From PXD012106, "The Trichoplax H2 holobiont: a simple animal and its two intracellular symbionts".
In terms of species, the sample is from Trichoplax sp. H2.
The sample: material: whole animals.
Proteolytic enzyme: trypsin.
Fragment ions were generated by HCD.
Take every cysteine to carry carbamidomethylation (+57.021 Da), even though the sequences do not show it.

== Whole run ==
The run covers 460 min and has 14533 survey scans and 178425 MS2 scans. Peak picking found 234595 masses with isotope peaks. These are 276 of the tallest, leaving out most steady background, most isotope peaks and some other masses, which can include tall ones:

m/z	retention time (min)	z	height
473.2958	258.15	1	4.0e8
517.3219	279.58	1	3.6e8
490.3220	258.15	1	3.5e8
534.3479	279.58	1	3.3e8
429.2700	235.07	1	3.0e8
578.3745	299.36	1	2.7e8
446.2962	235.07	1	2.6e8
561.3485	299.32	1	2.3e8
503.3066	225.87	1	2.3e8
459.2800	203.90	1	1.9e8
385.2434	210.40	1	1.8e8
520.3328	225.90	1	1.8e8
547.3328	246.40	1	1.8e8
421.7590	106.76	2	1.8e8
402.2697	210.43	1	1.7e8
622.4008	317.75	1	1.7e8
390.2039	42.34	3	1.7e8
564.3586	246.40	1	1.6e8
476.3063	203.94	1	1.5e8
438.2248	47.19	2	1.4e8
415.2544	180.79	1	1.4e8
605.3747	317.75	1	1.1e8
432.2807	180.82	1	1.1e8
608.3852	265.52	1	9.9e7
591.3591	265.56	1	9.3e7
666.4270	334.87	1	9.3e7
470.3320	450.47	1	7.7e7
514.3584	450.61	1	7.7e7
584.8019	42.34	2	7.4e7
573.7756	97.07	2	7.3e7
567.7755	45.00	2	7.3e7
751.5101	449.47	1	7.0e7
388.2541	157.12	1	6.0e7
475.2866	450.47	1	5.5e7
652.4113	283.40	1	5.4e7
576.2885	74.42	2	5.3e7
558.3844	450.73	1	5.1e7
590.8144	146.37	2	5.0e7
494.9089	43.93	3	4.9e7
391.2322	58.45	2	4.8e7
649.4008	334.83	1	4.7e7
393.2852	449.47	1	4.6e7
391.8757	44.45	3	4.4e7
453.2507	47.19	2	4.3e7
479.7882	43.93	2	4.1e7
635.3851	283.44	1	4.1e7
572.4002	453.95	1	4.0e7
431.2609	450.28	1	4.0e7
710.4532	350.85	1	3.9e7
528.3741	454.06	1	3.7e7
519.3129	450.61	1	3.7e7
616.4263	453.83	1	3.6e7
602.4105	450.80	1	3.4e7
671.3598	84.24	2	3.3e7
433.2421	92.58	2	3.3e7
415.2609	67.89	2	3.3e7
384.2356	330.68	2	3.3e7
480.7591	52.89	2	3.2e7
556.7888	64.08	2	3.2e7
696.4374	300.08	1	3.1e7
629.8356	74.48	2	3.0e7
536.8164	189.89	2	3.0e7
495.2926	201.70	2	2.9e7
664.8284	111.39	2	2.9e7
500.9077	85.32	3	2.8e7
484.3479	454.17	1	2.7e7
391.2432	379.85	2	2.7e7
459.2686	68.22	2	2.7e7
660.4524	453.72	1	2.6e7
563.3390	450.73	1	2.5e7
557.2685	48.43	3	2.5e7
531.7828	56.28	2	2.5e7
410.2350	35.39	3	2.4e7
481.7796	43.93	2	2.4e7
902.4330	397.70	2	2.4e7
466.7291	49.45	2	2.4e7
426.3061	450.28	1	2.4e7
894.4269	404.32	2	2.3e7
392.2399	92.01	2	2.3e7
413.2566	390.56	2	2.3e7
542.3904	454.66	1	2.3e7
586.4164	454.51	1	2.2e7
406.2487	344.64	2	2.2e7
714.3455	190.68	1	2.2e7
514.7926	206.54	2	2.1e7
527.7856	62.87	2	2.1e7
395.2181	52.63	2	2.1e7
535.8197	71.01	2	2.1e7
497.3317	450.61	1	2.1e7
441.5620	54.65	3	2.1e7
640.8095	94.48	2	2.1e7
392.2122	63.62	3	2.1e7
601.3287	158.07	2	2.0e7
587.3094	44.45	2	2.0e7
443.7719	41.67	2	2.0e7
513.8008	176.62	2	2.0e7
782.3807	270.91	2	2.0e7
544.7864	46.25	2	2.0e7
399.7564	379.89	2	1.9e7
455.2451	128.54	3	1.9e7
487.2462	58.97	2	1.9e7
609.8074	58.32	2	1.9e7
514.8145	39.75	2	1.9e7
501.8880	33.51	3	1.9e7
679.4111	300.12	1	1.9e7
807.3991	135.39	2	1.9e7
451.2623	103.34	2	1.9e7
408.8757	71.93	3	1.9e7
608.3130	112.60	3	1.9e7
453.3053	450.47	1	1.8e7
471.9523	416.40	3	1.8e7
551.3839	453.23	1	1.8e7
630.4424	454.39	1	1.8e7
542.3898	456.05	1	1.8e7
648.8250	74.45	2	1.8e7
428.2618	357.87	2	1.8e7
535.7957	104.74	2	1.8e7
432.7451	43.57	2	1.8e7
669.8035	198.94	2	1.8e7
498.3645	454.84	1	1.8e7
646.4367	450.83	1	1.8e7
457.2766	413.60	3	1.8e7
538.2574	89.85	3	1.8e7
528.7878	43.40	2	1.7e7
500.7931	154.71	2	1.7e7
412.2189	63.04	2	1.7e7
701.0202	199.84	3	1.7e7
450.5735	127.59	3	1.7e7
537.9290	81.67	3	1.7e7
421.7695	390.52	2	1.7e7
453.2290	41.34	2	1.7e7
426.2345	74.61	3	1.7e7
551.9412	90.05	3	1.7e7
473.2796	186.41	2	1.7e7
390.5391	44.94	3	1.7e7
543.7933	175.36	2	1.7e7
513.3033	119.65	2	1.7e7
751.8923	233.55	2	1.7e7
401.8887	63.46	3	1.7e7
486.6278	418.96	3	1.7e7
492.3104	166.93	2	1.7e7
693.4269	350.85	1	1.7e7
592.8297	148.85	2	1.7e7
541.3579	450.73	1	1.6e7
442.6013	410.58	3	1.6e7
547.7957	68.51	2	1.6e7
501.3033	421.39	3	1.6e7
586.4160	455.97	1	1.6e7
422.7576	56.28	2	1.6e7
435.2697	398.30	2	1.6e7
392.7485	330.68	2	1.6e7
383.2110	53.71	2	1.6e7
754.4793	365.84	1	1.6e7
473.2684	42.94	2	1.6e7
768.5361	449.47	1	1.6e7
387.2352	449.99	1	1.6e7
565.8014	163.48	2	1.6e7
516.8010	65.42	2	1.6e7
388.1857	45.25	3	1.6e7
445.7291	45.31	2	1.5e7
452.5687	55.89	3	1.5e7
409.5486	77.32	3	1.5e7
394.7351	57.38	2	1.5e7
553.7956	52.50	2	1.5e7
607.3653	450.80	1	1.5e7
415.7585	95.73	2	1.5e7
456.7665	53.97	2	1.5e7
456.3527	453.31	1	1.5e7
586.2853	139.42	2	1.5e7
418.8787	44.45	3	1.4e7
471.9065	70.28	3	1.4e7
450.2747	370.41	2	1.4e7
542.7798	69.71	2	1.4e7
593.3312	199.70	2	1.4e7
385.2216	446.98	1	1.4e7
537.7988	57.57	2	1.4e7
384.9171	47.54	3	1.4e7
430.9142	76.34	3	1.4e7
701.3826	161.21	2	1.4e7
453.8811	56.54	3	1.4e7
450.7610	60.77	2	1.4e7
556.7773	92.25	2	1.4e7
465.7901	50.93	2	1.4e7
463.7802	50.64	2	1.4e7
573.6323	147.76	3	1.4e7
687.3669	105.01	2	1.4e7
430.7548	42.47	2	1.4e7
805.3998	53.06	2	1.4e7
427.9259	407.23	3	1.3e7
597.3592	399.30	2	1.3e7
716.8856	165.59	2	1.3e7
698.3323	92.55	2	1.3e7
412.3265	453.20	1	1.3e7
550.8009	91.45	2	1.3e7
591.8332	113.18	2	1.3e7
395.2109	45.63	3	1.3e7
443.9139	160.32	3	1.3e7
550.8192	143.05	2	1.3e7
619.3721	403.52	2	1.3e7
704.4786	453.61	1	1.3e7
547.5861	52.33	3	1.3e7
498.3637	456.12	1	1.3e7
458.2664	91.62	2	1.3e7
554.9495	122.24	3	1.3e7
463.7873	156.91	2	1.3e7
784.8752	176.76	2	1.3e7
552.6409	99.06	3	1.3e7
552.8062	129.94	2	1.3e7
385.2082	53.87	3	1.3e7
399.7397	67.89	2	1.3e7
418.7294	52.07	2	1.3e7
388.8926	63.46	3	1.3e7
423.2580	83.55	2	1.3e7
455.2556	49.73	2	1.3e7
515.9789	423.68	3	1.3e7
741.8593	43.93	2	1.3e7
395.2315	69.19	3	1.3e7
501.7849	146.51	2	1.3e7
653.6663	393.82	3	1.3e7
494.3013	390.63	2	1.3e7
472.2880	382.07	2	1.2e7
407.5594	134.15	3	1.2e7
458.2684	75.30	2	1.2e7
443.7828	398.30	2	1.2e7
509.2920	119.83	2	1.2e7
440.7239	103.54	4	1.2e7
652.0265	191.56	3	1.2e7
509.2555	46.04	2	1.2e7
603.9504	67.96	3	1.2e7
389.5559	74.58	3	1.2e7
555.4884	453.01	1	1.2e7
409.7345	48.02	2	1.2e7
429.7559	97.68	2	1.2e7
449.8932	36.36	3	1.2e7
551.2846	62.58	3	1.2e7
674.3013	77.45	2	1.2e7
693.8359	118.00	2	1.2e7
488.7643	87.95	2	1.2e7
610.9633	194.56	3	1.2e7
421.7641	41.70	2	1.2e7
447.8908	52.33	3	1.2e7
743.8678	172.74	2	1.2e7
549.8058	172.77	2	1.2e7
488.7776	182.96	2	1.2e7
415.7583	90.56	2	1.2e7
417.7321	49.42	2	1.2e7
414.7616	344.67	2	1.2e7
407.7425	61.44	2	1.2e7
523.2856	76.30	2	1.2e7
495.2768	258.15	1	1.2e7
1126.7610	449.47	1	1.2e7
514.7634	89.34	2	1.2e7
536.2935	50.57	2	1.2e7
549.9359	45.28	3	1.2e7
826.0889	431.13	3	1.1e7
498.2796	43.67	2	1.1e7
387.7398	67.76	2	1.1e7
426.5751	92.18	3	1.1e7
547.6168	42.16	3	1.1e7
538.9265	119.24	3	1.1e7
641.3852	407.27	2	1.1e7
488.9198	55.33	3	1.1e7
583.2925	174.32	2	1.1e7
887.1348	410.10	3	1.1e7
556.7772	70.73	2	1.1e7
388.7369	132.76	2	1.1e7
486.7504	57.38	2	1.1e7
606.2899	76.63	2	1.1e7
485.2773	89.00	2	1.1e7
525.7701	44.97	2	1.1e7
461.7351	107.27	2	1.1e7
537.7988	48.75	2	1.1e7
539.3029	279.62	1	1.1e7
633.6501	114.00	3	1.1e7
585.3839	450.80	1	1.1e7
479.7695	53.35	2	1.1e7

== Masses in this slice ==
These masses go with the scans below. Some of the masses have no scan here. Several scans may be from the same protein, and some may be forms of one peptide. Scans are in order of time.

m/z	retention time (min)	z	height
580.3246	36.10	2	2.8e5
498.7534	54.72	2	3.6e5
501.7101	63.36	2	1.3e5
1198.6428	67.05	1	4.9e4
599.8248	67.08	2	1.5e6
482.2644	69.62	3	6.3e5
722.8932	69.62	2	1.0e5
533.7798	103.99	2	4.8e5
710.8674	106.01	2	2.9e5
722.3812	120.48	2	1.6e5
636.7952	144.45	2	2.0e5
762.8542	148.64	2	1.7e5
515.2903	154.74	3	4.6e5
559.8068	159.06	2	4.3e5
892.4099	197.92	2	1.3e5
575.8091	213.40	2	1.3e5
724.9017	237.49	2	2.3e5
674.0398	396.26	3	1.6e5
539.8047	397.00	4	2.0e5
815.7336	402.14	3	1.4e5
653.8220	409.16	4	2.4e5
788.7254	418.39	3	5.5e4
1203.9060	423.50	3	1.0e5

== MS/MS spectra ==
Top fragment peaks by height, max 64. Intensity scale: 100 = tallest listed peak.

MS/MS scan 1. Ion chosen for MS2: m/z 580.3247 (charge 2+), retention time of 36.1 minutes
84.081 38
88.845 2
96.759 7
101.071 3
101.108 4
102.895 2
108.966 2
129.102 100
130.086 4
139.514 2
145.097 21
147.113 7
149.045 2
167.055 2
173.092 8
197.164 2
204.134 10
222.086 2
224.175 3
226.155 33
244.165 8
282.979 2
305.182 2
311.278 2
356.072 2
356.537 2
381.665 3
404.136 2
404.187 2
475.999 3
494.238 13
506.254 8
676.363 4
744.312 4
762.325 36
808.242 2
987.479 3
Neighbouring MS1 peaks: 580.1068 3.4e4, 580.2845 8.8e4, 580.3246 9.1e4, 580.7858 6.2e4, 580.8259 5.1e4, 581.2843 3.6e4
Peak labels: [(147.113, "y1+ +K"), (204.134, "y2+ +G"), (305.182, "y3+ +T"), (506.254, "y5+ +SN"), (676.363, "y7+ +AV"), (129.102, "y1-H2O+"), (130.086, "y1-NH3+"), (224.175, "b2-H2O+"), (101.108, "a1+"), (84.081, "imm(K-NH3)"), (101.071, "imm(Q)")]
Interpretation: KLNQAVSNTGK
Chance of being right: 90%
Other contenders: -
Source protein: AVL9/DENND6 domain-containing protein (TRIADDRAFT_55007, B3RQJ0, Trichoplax adhaerens)

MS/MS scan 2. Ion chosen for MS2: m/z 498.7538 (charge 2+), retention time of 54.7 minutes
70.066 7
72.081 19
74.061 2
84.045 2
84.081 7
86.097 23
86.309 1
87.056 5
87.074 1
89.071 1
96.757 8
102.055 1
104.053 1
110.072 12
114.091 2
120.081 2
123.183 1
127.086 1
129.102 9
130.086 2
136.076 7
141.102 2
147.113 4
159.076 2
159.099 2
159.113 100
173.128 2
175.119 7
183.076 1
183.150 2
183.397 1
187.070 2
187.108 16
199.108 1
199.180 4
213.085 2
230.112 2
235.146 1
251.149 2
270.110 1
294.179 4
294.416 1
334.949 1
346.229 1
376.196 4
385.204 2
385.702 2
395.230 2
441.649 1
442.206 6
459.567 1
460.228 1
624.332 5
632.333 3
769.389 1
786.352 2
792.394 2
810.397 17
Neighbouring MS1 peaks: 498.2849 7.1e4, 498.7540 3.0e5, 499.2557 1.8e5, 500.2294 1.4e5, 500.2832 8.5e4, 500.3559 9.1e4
Peak labels: [(147.113, "y1+ +K"), (294.179, "y2+ +F"), (395.230, "y3+ +T"), (624.332, "y5+ +TQ"), (810.397, "y7+ +GE"), (187.108, "b2+ +SV"), (129.102, "y1-H2O+"), (130.086, "y1-NH3+"), (792.394, "y7-H2O+"), (159.113, "a2+"), (159.076, "internal GE-CO"), (187.070, "internal GE"), (230.112, "internal TQ"), (72.081, "imm(V)"), (74.061, "imm(T)"), (84.045, "imm(E-H2O)"), (84.081, "imm(K-NH3)"), (102.055, "imm(E)"), (120.081, "imm(F)")]
Interpretation: SVGETQTFK
Chance of being right: 99%
Other contenders: -
Source protein: Mitochondrial import inner membrane translocase subunit TIM44 (TRIADDRAFT_54556, B3RSD1, Trichoplax adhaerens)

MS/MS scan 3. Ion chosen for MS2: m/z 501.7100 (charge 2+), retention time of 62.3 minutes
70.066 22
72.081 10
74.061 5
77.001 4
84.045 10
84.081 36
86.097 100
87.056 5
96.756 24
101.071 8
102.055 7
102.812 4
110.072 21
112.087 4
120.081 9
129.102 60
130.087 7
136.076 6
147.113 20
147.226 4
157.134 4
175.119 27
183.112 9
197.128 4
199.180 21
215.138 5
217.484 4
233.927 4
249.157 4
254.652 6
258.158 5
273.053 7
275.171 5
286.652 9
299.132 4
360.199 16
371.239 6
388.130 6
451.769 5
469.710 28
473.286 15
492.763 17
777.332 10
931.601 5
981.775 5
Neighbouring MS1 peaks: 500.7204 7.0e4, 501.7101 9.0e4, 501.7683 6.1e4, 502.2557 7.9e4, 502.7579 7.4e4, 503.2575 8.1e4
Peak labels: no ion series assigned
Interpretation: unknown

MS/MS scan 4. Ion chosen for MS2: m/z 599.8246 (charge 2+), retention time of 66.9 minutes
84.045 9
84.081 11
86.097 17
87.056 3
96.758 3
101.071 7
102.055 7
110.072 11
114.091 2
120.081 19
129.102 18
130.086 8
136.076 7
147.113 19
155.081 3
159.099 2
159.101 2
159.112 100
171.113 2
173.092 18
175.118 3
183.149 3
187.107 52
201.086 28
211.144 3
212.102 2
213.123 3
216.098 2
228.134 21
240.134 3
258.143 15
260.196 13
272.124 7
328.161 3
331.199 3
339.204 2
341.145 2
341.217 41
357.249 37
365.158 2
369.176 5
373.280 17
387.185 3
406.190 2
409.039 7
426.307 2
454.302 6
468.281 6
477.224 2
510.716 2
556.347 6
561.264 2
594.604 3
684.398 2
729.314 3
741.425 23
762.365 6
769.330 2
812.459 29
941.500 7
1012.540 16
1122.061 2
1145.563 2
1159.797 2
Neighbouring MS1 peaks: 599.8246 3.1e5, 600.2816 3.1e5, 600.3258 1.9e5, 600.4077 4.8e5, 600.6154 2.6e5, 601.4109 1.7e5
Peak labels: [(147.113, "y1+ +K"), (260.196, "y2+ +L"), (357.249, "y3+ +P"), (812.459, "y8+"), (941.500, "y9+ +E"), (1012.540, "y10+ +A"), (187.107, "b2+ +SV"), (258.143, "b3+ +A"), (387.185, "b4+ +E"), (129.102, "y1-H2O+"), (130.086, "y1-NH3+"), (240.134, "b3-H2O+"), (369.176, "b4-H2O+"), (159.112, "a2+"), (171.113, "internal VA"), (173.092, "internal AE-CO"), (183.149, "internal PL-CO"), (201.086, "internal AE"), (211.144, "internal PL"), (84.045, "imm(E-H2O)"), (84.081, "imm(K-NH3)"), (86.097, "imm(L/I)"), (87.056, "imm(N)"), (102.055, "imm(E)")]
Interpretation: SVAENGNAVPLK
Chance of being right: 99%
Other contenders: -
Source protein: Spondin domain-containing protein (TRIADDRAFT_52699, B3RJW3, Trichoplax adhaerens)

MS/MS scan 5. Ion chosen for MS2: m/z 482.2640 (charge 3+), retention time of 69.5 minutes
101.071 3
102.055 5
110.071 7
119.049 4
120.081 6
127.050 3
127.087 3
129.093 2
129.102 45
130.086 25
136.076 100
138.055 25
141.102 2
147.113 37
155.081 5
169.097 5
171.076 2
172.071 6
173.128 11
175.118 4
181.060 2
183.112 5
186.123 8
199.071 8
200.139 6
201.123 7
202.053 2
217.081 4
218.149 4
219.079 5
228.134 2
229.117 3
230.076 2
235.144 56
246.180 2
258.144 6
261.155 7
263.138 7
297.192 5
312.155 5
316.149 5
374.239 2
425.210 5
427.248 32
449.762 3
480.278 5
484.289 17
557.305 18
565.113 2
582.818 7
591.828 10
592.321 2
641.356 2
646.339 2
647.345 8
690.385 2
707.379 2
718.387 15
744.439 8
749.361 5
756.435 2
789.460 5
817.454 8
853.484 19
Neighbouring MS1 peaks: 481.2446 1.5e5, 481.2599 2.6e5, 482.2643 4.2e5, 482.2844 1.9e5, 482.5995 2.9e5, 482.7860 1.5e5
Peak labels: [(147.113, "y1+ +K"), (218.149, "y2+ +A"), (557.305, "y5+ +PNQ"), (756.435, "y7+ +AK"), (853.484, "y8+ +P"), (427.248, "y8++"), (591.828, "y11++ +ESL"), (641.356, "y12++ +V"), (263.138, "b2+ +YV"), (129.102, "y1-H2O+"), (130.086, "y1-NH3+"), (200.139, "y2-H2O+"), (201.123, "y2-NH3+"), (582.818, "y11-H2O++"), (235.144, "a2+"), (141.102, "internal PA-CO"), (169.097, "internal PA"), (199.071, "internal ES-H2O"), (217.081, "internal ES"), (229.117, "internal VE"), (297.192, "internal PAK"), (316.149, "internal VES"), (101.071, "imm(Q)"), (102.055, "imm(E)"), (136.076, "imm(Y)")]
Interpretation: YVESLPAKPNQAK
Chance of being right: 99%
Other contenders: -
Source protein: Tyrosine aminotransferase (TRIADDRAFT_35383, B3RJH2, Trichoplax adhaerens)

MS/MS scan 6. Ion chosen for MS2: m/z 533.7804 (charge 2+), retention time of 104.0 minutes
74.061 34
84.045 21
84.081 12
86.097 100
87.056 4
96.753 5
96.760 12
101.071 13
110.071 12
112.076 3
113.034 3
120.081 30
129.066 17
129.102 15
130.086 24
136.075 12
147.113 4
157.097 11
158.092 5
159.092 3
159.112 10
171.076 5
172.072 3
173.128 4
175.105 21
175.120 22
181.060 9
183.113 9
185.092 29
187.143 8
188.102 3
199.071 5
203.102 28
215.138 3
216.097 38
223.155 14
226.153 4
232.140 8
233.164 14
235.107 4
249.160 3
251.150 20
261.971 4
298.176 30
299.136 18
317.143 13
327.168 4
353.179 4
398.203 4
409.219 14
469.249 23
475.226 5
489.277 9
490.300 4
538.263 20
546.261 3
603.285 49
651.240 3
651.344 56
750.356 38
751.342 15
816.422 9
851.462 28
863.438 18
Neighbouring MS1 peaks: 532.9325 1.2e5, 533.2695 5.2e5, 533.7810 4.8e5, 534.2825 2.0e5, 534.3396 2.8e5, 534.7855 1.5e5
Peak labels: [(175.120, "y1+ +R"), (409.219, "y3+ +AY"), (538.263, "y4+ +E"), (651.344, "y5+ +L"), (851.462, "y7+ +TV"), (216.097, "b2+ +TN"), (317.143, "b3+ +T"), (158.092, "y1-NH3+"), (199.071, "b2-NH3+"), (299.136, "b3-H2O+"), (398.203, "b4-H2O+"), (74.061, "a1+"), (188.102, "a2+"), (84.045, "imm(E-H2O)"), (86.097, "imm(L/I)"), (87.056, "imm(N)"), (136.075, "imm(Y)")]
Interpretation: TNTVLEAYR
Chance of being right: 99%
Other contenders: -
Source protein: Acyl-coenzyme A oxidase (TRIADDRAFT_61073, B3S9Y8, Trichoplax adhaerens)

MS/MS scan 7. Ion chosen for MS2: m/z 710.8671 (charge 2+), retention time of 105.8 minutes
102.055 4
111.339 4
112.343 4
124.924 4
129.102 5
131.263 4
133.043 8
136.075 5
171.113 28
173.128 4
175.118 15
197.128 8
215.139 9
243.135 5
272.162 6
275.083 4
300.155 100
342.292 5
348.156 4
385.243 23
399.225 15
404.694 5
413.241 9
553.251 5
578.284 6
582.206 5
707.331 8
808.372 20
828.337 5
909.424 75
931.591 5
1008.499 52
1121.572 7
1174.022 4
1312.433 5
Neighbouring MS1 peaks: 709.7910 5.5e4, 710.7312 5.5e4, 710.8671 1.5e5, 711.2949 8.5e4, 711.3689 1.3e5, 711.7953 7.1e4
Peak labels: [(175.118, "y1+ +R"), (578.284, "y5+"), (707.331, "y6+ +E"), (808.372, "y7+ +T"), (404.694, "y7++"), (909.424, "y8+ +T"), (1008.499, "y9+ +V"), (1121.572, "y10+ +I"), (171.113, "b2+ +IG"), (300.155, "b3+ +E"), (413.241, "b4+ +I"), (272.162, "a3+"), (385.243, "a4+"), (215.139, "internal EI-CO"), (243.135, "internal EI"), (399.225, "internal GEIV"), (102.055, "imm(E)")]
Interpretation: IGEIVTTENTSTR
Chance of being right: 99%
Other contenders: -
Source protein: 26S proteasome non-ATPase regulatory subunit 5 (TRIADDRAFT_53315, B3RNW4, Trichoplax adhaerens)

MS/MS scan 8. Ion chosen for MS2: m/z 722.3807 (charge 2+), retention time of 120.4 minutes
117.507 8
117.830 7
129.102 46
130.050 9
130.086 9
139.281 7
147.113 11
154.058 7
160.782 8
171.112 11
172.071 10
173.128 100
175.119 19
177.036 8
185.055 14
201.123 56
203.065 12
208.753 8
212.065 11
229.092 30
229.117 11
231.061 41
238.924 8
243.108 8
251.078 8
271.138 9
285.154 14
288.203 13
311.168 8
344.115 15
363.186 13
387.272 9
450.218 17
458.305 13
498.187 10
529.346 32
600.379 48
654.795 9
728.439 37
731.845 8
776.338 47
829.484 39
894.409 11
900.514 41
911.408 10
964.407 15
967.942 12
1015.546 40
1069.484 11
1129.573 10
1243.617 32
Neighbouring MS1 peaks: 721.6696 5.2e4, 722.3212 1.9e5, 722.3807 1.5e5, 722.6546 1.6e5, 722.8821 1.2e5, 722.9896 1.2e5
Peak labels: [(175.119, "y1+ +R"), (288.203, "y2+ +I"), (387.272, "y3+ +V"), (458.305, "y4+ +A"), (529.346, "y5+ +A"), (600.379, "y6+ +A"), (728.439, "y7+ +Q"), (829.484, "y8+ +T"), (900.514, "y9+ +A"), (1015.546, "y10+ +D"), (1129.573, "y11+ +N"), (1243.617, "y12+ +N"), (201.123, "b2+ +TV"), (173.128, "a2+"), (171.112, "internal AV"), (229.092, "internal NN"), (271.138, "internal QAA")]
Interpretation: TVNNDATQAAAVIR
Chance of being right: 99%
Other contenders: -
Source protein: non-specific serine/threonine protein kinase (TRIADDRAFT_49722, B3RM30, Trichoplax adhaerens)

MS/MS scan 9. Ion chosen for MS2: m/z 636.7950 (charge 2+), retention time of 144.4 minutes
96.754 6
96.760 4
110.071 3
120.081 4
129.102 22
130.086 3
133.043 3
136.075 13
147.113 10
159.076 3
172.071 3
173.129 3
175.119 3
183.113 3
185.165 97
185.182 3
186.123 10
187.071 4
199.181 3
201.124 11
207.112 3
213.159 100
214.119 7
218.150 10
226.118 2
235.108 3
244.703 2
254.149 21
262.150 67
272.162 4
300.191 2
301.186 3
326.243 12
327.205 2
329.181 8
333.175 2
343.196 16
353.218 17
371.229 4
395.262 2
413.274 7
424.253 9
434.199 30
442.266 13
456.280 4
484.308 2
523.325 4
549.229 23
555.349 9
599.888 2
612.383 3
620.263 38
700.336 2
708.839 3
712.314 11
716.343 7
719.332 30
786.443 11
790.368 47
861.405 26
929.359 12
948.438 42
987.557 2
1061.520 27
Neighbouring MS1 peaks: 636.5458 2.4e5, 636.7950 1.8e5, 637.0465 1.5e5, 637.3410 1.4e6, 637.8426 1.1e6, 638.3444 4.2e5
Peak labels: [(147.113, "y1+ +K"), (712.314, "y6+"), (201.124, "b2+ +SI"), (272.162, "b3+ +A"), (329.181, "b4+ +G"), (129.102, "y1-H2O+"), (130.086, "y1-NH3+"), (183.113, "b2-H2O+"), (254.149, "b3-H2O+"), (173.129, "a2+"), (301.186, "a4+"), (136.075, "imm(Y)")]
Interpretation: SIAGMTGSEYEK
Chance of being right: 35%
Other contenders: -
Source protein: G-protein coupled receptors family 3 profile domain-containing protein (TRIADDRAFT_55426, B3RUV3, Trichoplax adhaerens), if the peptide is right

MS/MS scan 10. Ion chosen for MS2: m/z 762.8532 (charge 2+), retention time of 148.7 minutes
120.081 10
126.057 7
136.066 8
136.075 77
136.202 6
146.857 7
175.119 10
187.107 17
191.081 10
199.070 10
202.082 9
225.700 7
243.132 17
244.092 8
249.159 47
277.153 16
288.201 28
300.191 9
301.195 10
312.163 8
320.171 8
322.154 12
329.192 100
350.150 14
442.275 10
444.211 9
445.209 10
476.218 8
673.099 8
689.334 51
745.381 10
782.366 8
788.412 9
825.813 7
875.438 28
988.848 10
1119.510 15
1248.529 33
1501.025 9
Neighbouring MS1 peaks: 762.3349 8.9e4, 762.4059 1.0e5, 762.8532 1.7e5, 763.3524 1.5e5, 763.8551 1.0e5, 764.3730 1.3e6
Peak labels: [(175.119, "y1+ +R"), (329.192, "y3+ +PG"), (442.275, "y4+ +I"), (689.334, "y6+ +SC"), (788.412, "y7+ +V"), (875.438, "y8+ +S"), (1119.510, "y10+ +DE"), (1248.529, "y11+ +E"), (277.153, "b2+ +LY"), (312.163, "y3-NH3+"), (249.159, "a2+"), (187.107, "internal SV"), (136.075, "imm(Y)")]
Interpretation: LYEDESVSCIPGR
Chance of being right: 99%
Other contenders: -
Source protein: Tyrosine aminotransferase (TRIADDRAFT_35383, B3RJH2, Trichoplax adhaerens)

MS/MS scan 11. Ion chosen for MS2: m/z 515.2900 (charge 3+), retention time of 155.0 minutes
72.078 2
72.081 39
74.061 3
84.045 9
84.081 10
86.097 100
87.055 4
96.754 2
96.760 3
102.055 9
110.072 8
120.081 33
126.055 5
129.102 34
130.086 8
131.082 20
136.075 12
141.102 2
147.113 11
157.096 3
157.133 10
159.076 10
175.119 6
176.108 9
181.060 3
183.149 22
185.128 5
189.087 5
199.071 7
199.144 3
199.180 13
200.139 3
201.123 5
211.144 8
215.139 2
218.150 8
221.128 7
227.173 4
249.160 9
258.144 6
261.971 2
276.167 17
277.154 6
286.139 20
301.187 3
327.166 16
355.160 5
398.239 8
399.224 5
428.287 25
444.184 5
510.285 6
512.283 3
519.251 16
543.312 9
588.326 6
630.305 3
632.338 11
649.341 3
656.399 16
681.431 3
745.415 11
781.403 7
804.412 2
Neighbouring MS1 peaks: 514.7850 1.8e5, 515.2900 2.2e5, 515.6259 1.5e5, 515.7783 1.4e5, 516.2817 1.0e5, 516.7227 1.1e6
Peak labels: [(147.113, "y1+ +K"), (74.061, "y1++"), (301.187, "y3+ +PG"), (398.239, "y4+ +P"), (512.283, "y5+ +N"), (649.341, "y6+ +H"), (510.285, "y10++"), (588.326, "y12++ +GV"), (159.076, "b2+ +SA"), (129.102, "y1-H2O+"), (130.086, "y1-NH3+"), (131.082, "a2+"), (258.144, "internal VSA"), (72.081, "imm(V)"), (84.081, "imm(K-NH3)"), (86.097, "imm(L/I)"), (87.055, "imm(N)"), (110.072, "imm(H)")]
Interpretation: SAPLGVSAVLHNPPGK
Chance of being right: 99%
Other contenders: -
Source protein: a variant or close relative of Acyl-coenzyme A oxidase (TRIADDRAFT_61073, B3S9Y8, Trichoplax adhaerens)
Probably mixed in: DGIILGADTR, 2+, precursor 515.78. Ions: y1+ 175.119, y2+ 276.167, b3+ 286.139, b4+ 399.224, y5+ 519.251, y6+ 632.338, y7+ 745.415

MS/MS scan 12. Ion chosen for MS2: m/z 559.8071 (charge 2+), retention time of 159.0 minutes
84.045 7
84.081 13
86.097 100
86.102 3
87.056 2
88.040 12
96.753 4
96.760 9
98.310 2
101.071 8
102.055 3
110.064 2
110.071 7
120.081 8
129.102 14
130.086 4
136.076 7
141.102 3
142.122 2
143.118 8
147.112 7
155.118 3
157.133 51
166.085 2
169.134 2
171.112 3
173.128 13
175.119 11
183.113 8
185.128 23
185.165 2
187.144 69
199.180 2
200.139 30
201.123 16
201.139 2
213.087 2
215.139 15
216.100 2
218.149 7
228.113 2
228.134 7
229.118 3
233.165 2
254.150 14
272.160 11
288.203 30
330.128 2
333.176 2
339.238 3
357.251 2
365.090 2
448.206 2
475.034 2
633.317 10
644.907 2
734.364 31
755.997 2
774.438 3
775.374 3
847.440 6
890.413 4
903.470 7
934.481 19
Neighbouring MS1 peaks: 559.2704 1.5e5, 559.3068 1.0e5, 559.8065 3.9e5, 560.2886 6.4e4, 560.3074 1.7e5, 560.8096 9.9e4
Peak labels: [(175.119, "y1+ +R"), (288.203, "y2+ +L"), (633.317, "y5+ +TED"), (734.364, "y6+ +T"), (934.481, "y8+ +SL"), (185.128, "b2+ +AL"), (272.160, "b3+ +S"), (254.150, "b3-H2O+"), (157.133, "a2+"), (173.128, "internal LS-CO"), (183.113, "internal LS-H2O"), (187.144, "internal LT-CO"), (201.123, "internal LS"), (215.139, "internal LT"), (229.118, "internal DL"), (84.045, "imm(E-H2O)"), (86.097, "imm(L/I)"), (88.040, "imm(D)"), (102.055, "imm(E)")]
Interpretation: ALSLTTEDLR
Chance of being right: 99%
Other contenders: -
Source protein: AVL9/DENND6 domain-containing protein (TRIADDRAFT_55007, B3RQJ0, Trichoplax adhaerens)

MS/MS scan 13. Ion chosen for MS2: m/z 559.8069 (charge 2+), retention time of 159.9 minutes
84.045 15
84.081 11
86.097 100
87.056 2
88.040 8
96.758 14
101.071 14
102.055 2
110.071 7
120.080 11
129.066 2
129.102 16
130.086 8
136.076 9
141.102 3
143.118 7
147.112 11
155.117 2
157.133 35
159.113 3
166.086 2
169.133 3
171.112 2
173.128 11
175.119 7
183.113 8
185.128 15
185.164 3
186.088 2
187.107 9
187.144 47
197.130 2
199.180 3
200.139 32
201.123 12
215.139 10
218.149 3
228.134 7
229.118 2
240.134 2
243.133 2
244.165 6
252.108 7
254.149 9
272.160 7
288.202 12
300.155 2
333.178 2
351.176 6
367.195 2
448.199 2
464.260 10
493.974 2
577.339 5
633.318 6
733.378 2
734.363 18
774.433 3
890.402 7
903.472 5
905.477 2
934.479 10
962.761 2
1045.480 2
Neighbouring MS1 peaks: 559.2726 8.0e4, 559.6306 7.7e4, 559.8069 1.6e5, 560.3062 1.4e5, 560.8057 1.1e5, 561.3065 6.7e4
The same precursor as scan 12. Shared peaks include scan 12's b2+, b3+, y1+, y2+, y5+, y6+ and y8+.
Peak labels: [(175.119, "y1+ +R"), (288.202, "y2+ +L"), (633.318, "y5+ +TED"), (734.363, "y6+ +T"), (934.479, "y8+ +SL"), (185.128, "b2+ +AL"), (272.160, "b3+ +S"), (254.149, "b3-H2O+"), (157.133, "a2+"), (244.165, "a3+"), (84.045, "imm(E-H2O)"), (86.097, "imm(L/I)"), (88.040, "imm(D)"), (102.055, "imm(E)")]
Interpretation: ALSLTTEDLR
Chance of being right: 99%
Other contenders: -
Source protein: AVL9/DENND6 domain-containing protein (TRIADDRAFT_55007, B3RQJ0, Trichoplax adhaerens)

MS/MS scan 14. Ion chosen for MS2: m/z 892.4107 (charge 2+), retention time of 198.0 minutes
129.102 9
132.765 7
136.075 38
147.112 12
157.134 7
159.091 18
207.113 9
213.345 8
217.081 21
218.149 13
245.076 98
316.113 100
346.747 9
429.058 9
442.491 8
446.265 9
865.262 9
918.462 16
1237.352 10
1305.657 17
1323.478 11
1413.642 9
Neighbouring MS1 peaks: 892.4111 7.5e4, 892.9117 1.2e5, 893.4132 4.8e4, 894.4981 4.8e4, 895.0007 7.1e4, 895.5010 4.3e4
Peak labels: [(147.112, "y1+ +K"), (218.149, "y2+ +A"), (446.265, "y4+ +EV"), (918.462, "y8+"), (1305.657, "y12+"), (245.076, "b2+ +DE"), (316.113, "b3+ +A"), (129.102, "y1-H2O+"), (217.081, "a2+"), (136.075, "imm(Y)")]
Interpretation: DEAYSSNVQCLAEVAK
Chance of being right: 90%
Other contenders: -
Source protein: Acyl-coenzyme A oxidase (TRIADDRAFT_61073, B3S9Y8, Trichoplax adhaerens)

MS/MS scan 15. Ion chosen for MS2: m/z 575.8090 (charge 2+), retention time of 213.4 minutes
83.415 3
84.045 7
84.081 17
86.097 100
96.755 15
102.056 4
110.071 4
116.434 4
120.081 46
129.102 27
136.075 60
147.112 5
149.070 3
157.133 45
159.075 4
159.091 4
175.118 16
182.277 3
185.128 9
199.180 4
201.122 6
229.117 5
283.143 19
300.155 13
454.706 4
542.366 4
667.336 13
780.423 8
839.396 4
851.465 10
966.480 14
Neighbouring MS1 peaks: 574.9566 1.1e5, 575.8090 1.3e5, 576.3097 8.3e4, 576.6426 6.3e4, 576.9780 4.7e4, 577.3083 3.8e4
Peak labels: [(175.118, "y1+ +R"), (667.336, "y5+"), (780.423, "y6+ +L"), (851.465, "y7+ +A"), (966.480, "y8+ +D"), (185.128, "b2+ +AL"), (300.155, "b3+ +D"), (157.133, "a2+"), (201.122, "internal LS"), (229.117, "internal LD"), (84.045, "imm(E-H2O)"), (86.097, "imm(L/I)"), (102.056, "imm(E)"), (136.075, "imm(Y)")]
Interpretation: ALDALSEIYR
Chance of being right: 99%
Other contenders: -
Source protein: 26S proteasome non-ATPase regulatory subunit 5 (TRIADDRAFT_53315, B3RNW4, Trichoplax adhaerens)

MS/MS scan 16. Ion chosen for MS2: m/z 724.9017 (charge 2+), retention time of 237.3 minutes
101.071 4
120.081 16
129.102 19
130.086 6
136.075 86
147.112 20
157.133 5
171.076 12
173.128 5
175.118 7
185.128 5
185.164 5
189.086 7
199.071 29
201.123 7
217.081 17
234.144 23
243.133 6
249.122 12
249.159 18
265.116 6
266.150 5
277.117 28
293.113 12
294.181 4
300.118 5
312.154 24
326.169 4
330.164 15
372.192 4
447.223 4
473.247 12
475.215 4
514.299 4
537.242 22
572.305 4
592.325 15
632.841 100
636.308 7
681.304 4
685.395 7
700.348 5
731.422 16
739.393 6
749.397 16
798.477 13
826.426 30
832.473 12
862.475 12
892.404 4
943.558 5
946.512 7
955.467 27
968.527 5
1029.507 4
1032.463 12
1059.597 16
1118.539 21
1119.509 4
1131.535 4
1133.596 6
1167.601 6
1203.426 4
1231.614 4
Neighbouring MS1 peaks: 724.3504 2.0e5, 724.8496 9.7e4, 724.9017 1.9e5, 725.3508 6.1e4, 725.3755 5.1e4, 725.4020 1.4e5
Peak labels: [(147.112, "y1+ +K"), (731.422, "y7+"), (832.473, "y8+ +T"), (946.512, "y9+ +N"), (1059.597, "y10+ +L"), (277.117, "b2+ +EF"), (129.102, "y1-H2O+"), (130.086, "y1-NH3+"), (372.192, "b3-H2O+"), (249.122, "a2+"), (120.081, "imm(F)")]
Interpretation: EFILNTPTLTATK
Chance of being right: 99%
Other contenders: -
Source protein: Acyl-coenzyme A oxidase (TRIADDRAFT_61073, B3S9Y8, Trichoplax adhaerens)
Probably mixed in: ESLYESFSSAISK, 2+, precursor 724.35. Ions: b2+ 217.081, y2+ 234.144, b3+ 330.164, y6+ 592.325, y7+ 739.393, y8+ 826.426, y9+ 955.467, y11+ 1231.614

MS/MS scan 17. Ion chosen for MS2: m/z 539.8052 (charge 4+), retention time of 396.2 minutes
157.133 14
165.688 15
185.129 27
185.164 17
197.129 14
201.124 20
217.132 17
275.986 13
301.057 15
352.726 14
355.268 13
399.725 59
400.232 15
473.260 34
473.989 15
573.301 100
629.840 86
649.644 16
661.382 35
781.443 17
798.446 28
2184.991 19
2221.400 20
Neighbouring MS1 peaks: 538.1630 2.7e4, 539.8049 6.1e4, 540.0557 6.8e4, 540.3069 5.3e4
Peak labels: [(661.382, "y7+"), (798.446, "y8+ +H"), (399.725, "y8++"), (473.260, "y9++ +F"), (573.301, "y11++ +AE"), (629.840, "y12++ +L"), (355.268, "b3+ +IKL"), (400.232, "b7++"), (781.443, "b7-H2O+"), (157.133, "internal LA-CO"), (185.129, "internal LA"), (201.124, "internal LS")]
Interpretation: IKLEDLSVLAEFHGISSGLK
Chance of being right: 90%
Other contenders: -
Source protein: Acyl-coenzyme A oxidase (TRIADDRAFT_61073, B3S9Y8, Trichoplax adhaerens)

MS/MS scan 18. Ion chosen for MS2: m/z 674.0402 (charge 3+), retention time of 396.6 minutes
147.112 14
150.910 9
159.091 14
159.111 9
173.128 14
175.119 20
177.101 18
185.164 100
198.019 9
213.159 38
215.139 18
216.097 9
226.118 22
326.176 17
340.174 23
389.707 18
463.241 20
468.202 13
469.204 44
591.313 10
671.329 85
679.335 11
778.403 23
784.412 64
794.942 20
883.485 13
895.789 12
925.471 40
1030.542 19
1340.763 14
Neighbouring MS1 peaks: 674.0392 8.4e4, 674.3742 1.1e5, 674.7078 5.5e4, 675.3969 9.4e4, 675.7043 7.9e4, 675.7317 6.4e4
Peak labels: [(147.112, "y1+ +K"), (671.329, "y7+"), (784.412, "y8+ +I"), (883.485, "y9+ +V"), (1030.542, "y10+ +F"), (213.159, "b2+ +LV"), (778.403, "b7+"), (185.164, "a2+"), (226.118, "internal PQ"), (469.204, "internal PQDQ"), (679.335, "internal PQDQPI")]
Interpretation: LVPQDQPIVFVIGAMAHGK
Chance of being right: 90%
Other contenders: -
Source protein: Ribosomal RNA small subunit methyltransferase NEP1 (TRIADDRAFT_30169, B3S6B2, Trichoplax adhaerens)

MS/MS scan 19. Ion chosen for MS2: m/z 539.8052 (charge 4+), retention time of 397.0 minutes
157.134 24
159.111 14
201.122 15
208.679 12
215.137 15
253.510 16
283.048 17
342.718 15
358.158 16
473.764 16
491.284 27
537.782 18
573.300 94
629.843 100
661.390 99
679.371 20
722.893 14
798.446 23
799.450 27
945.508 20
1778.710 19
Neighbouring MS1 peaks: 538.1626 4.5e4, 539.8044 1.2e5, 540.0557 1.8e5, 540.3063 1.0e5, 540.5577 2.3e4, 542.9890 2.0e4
The same precursor as scan 17. The peaks in common include scan 17's y7+, y8+, y11++ and y12++.
Peak labels: [(159.111, "y3++ +GLK"), (491.284, "y5+ +SS"), (661.390, "y7+ +GI"), (798.446, "y8+ +H"), (945.508, "y9+ +F"), (537.782, "y10++ +E"), (573.300, "y11++ +A"), (629.843, "y12++ +L"), (679.371, "y13++ +V"), (722.893, "y14++ +S"), (799.450, "b7+"), (201.122, "internal LS"), (358.158, "internal LED")]
Interpretation: IKLEDLSVLAEFHGISSGLK
Chance of being right: 99%
Other contenders: -
Source protein: Acyl-coenzyme A oxidase (TRIADDRAFT_61073, B3S9Y8, Trichoplax adhaerens)

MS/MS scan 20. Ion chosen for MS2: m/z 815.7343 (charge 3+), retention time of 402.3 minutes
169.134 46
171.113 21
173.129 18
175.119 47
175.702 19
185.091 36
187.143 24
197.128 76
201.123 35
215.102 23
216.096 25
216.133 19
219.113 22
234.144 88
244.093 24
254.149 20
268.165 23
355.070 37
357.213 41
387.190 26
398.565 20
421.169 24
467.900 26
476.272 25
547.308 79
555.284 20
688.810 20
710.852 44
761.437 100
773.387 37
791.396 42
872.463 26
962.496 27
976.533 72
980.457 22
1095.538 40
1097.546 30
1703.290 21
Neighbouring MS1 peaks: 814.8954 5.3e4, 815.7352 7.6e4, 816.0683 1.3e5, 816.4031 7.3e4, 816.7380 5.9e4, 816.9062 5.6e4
Peak labels: [(234.144, "y2+ +SK"), (476.272, "y4+ +EI"), (547.308, "y5+ +A"), (761.437, "y7+ +TL"), (976.533, "y9+ +SQ"), (710.852, "y13++"), (201.123, "b2+ +LS"), (387.190, "b4+ +DA"), (791.396, "b8+"), (216.133, "y2-H2O+"), (872.463, "y8-NH3+"), (773.387, "b8-H2O+"), (173.129, "a2+"), (171.113, "internal GI"), (185.091, "internal SP"), (216.096, "internal SQ"), (219.113, "internal AF"), (421.169, "internal SDAF")]
Interpretation: LSDAFSGIFSPSEMSQTLAEISK
Chance of being right: 90%
Other contenders: -
Source protein: Mitochondrial import inner membrane translocase subunit TIM44 (TRIADDRAFT_54556, B3RSD1, Trichoplax adhaerens)

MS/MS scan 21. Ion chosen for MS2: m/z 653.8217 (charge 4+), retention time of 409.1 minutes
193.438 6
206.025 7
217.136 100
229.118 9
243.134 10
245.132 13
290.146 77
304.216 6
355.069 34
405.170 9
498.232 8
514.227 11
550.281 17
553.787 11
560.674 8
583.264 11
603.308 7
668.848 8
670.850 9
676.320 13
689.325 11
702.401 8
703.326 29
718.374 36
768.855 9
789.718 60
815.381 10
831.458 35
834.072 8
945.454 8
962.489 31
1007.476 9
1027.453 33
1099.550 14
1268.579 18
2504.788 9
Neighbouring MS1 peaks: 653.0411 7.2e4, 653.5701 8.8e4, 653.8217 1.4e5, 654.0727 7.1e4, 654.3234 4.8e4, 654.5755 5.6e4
Peak labels: [(290.146, "y2+ +DR"), (405.170, "y3+ +D"), (718.374, "y6+ +SLI"), (831.458, "y7+ +I"), (962.489, "y8+ +M"), (1099.550, "y9+ +H"), (550.281, "y9++"), (670.850, "y11++ +IQ"), (789.718, "y19+++"), (245.132, "b2+ +LM"), (217.136, "a2+"), (229.118, "internal EV"), (498.232, "internal PERD")]
Interpretation: LMPERDWEVDIQHMISLIDDR with an M+1 precursor
Chance of being right: 90%
Other contenders: -
Source protein: Tyrosine aminotransferase (TRIADDRAFT_35383, B3RJH2, Trichoplax adhaerens)

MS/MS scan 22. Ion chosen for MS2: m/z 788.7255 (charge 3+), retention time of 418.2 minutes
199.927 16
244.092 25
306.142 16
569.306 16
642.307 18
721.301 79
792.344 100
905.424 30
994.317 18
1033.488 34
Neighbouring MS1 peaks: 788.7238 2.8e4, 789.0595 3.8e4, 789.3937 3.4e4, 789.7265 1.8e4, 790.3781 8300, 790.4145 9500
Peak labels: [(721.301, "y6+"), (792.344, "y7+ +A"), (905.424, "y8+ +I"), (1033.488, "y10+ +GA"), (244.092, "b2+ +DQ"), (306.142, "internal TFG")]
Interpretation: DQSILNIALDTFGAIASCNQGR
Chance of being right: 60%
Other contenders: -
Source protein: 26S proteasome non-ATPase regulatory subunit 5 (TRIADDRAFT_53315, B3RNW4, Trichoplax adhaerens), if the peptide is right

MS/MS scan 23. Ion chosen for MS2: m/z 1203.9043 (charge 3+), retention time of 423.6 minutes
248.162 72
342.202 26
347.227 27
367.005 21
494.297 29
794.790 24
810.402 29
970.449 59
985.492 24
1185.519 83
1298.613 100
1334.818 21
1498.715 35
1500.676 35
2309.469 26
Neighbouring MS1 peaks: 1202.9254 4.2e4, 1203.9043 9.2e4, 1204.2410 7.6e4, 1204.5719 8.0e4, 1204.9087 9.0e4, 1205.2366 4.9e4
Peak labels: [(248.162, "y2+ +TK"), (347.227, "y3+ +V"), (494.297, "y4+ +F"), (810.402, "y7+ +DSN"), (970.449, "y8+ +C"), (1185.519, "y10+ +SQ"), (1298.613, "y11+ +L"), (1498.715, "y13+ +TV"), (342.202, "b3+ +IID"), (1500.676, "b13+")]
Interpretation: IIDLEDAEDEIEDIQQEITVLSQCDSNFVTK
Chance of being right: 90%
Other contenders: -
Source protein: non-specific serine/threonine protein kinase (TRIADDRAFT_49722, B3RM30, Trichoplax adhaerens)

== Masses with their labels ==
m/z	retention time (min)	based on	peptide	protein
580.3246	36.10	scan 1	KLNQAVSNTGK	AVL9/DENND6 domain-containing protein (B3RQJ0)
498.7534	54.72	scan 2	SVGETQTFK	Mitochondrial import inner membrane translocase subunit TIM44 (B3RSD1)
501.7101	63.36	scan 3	no label	-
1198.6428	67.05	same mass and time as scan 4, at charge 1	SVAENGNAVPLK	Spondin domain-containing protein (B3RJW3)
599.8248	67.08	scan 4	SVAENGNAVPLK	Spondin domain-containing protein (B3RJW3)
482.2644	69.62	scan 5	YVESLPAKPNQAK	Tyrosine aminotransferase (B3RJH2)
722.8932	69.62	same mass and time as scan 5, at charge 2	YVESLPAKPNQAK	Tyrosine aminotransferase (B3RJH2)
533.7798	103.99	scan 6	TNTVLEAYR	Acyl-coenzyme A oxidase (B3S9Y8)
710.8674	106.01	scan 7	IGEIVTTENTSTR	26S proteasome non-ATPase regulatory subunit 5 (B3RNW4)
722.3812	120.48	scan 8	TVNNDATQAAAVIR	non-specific serine/threonine protein kinase (B3RM30)
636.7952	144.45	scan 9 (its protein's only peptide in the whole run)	SIAGMTGSEYEK (only a guess)	G-protein coupled receptors family 3 profile domain-containing protein (B3RUV3), if the peptide is right (rests on one peptide)
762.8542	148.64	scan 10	LYEDESVSCIPGR	Tyrosine aminotransferase (B3RJH2)
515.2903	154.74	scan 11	SAPLGVSAVLHNPPGK	a variant or close relative of Acyl-coenzyme A oxidase (B3S9Y8)
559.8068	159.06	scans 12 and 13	ALSLTTEDLR	AVL9/DENND6 domain-containing protein (B3RQJ0)
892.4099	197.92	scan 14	DEAYSSNVQCLAEVAK	Acyl-coenzyme A oxidase (B3S9Y8)
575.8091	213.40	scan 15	ALDALSEIYR	26S proteasome non-ATPase regulatory subunit 5 (B3RNW4)
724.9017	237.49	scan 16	EFILNTPTLTATK	Acyl-coenzyme A oxidase (B3S9Y8)
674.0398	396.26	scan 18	LVPQDQPIVFVIGAMAHGK	Ribosomal RNA small subunit methyltransferase NEP1 (B3S6B2)
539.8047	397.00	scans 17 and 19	IKLEDLSVLAEFHGISSGLK	Acyl-coenzyme A oxidase (B3S9Y8)
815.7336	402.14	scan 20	LSDAFSGIFSPSEMSQTLAEISK	Mitochondrial import inner membrane translocase subunit TIM44 (B3RSD1)
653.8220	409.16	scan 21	LMPERDWEVDIQHMISLIDDR with an M+1 precursor	Tyrosine aminotransferase (B3RJH2)
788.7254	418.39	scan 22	DQSILNIALDTFGAIASCNQGR (uncertain)	26S proteasome non-ATPase regulatory subunit 5 (B3RNW4), if the peptide is right
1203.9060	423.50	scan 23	IIDLEDAEDEIEDIQQEITVLSQCDSNFVTK	non-specific serine/threonine protein kinase (B3RM30)

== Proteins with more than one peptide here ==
- Scans 1, 12 and 13: 2 peptides of AVL9/DENND6 domain-containing protein (TRIADDRAFT_55007, B3RQJ0, Trichoplax adhaerens). These scans cover residues 292-301 and 397-407 of its 508 residues.
- Scans 2 and 20: 2 peptides of Mitochondrial import inner membrane translocase subunit TIM44 (TRIADDRAFT_54556, B3RSD1, Trichoplax adhaerens). These scans cover residues 169-177 and 293-315 of its 473 residues.
- Scans 5, 10 and 21: 3 peptides of Tyrosine aminotransferase (TRIADDRAFT_35383, B3RJH2, Trichoplax adhaerens). These scans cover residues 23-35, 152-172 and 360-372 of its 414 residues.
- Scans 6, 11, 14, 16, 17 and 19: 5 peptides of Acyl-coenzyme A oxidase (TRIADDRAFT_61073, B3S9Y8, Trichoplax adhaerens) or of its close relatives.
- Scans 7 and 15: 2 peptides of 26S proteasome non-ATPase regulatory subunit 5 (TRIADDRAFT_53315, B3RNW4, Trichoplax adhaerens). These scans cover residues 367-379 and 382-391 of its 522 residues. Scan 22 may belong here too.
- Scans 8 and 23: 2 peptides of non-specific serine/threonine protein kinase (TRIADDRAFT_49722, B3RM30, Trichoplax adhaerens). These scans cover residues 54-84 and 329-342 of its 409 residues.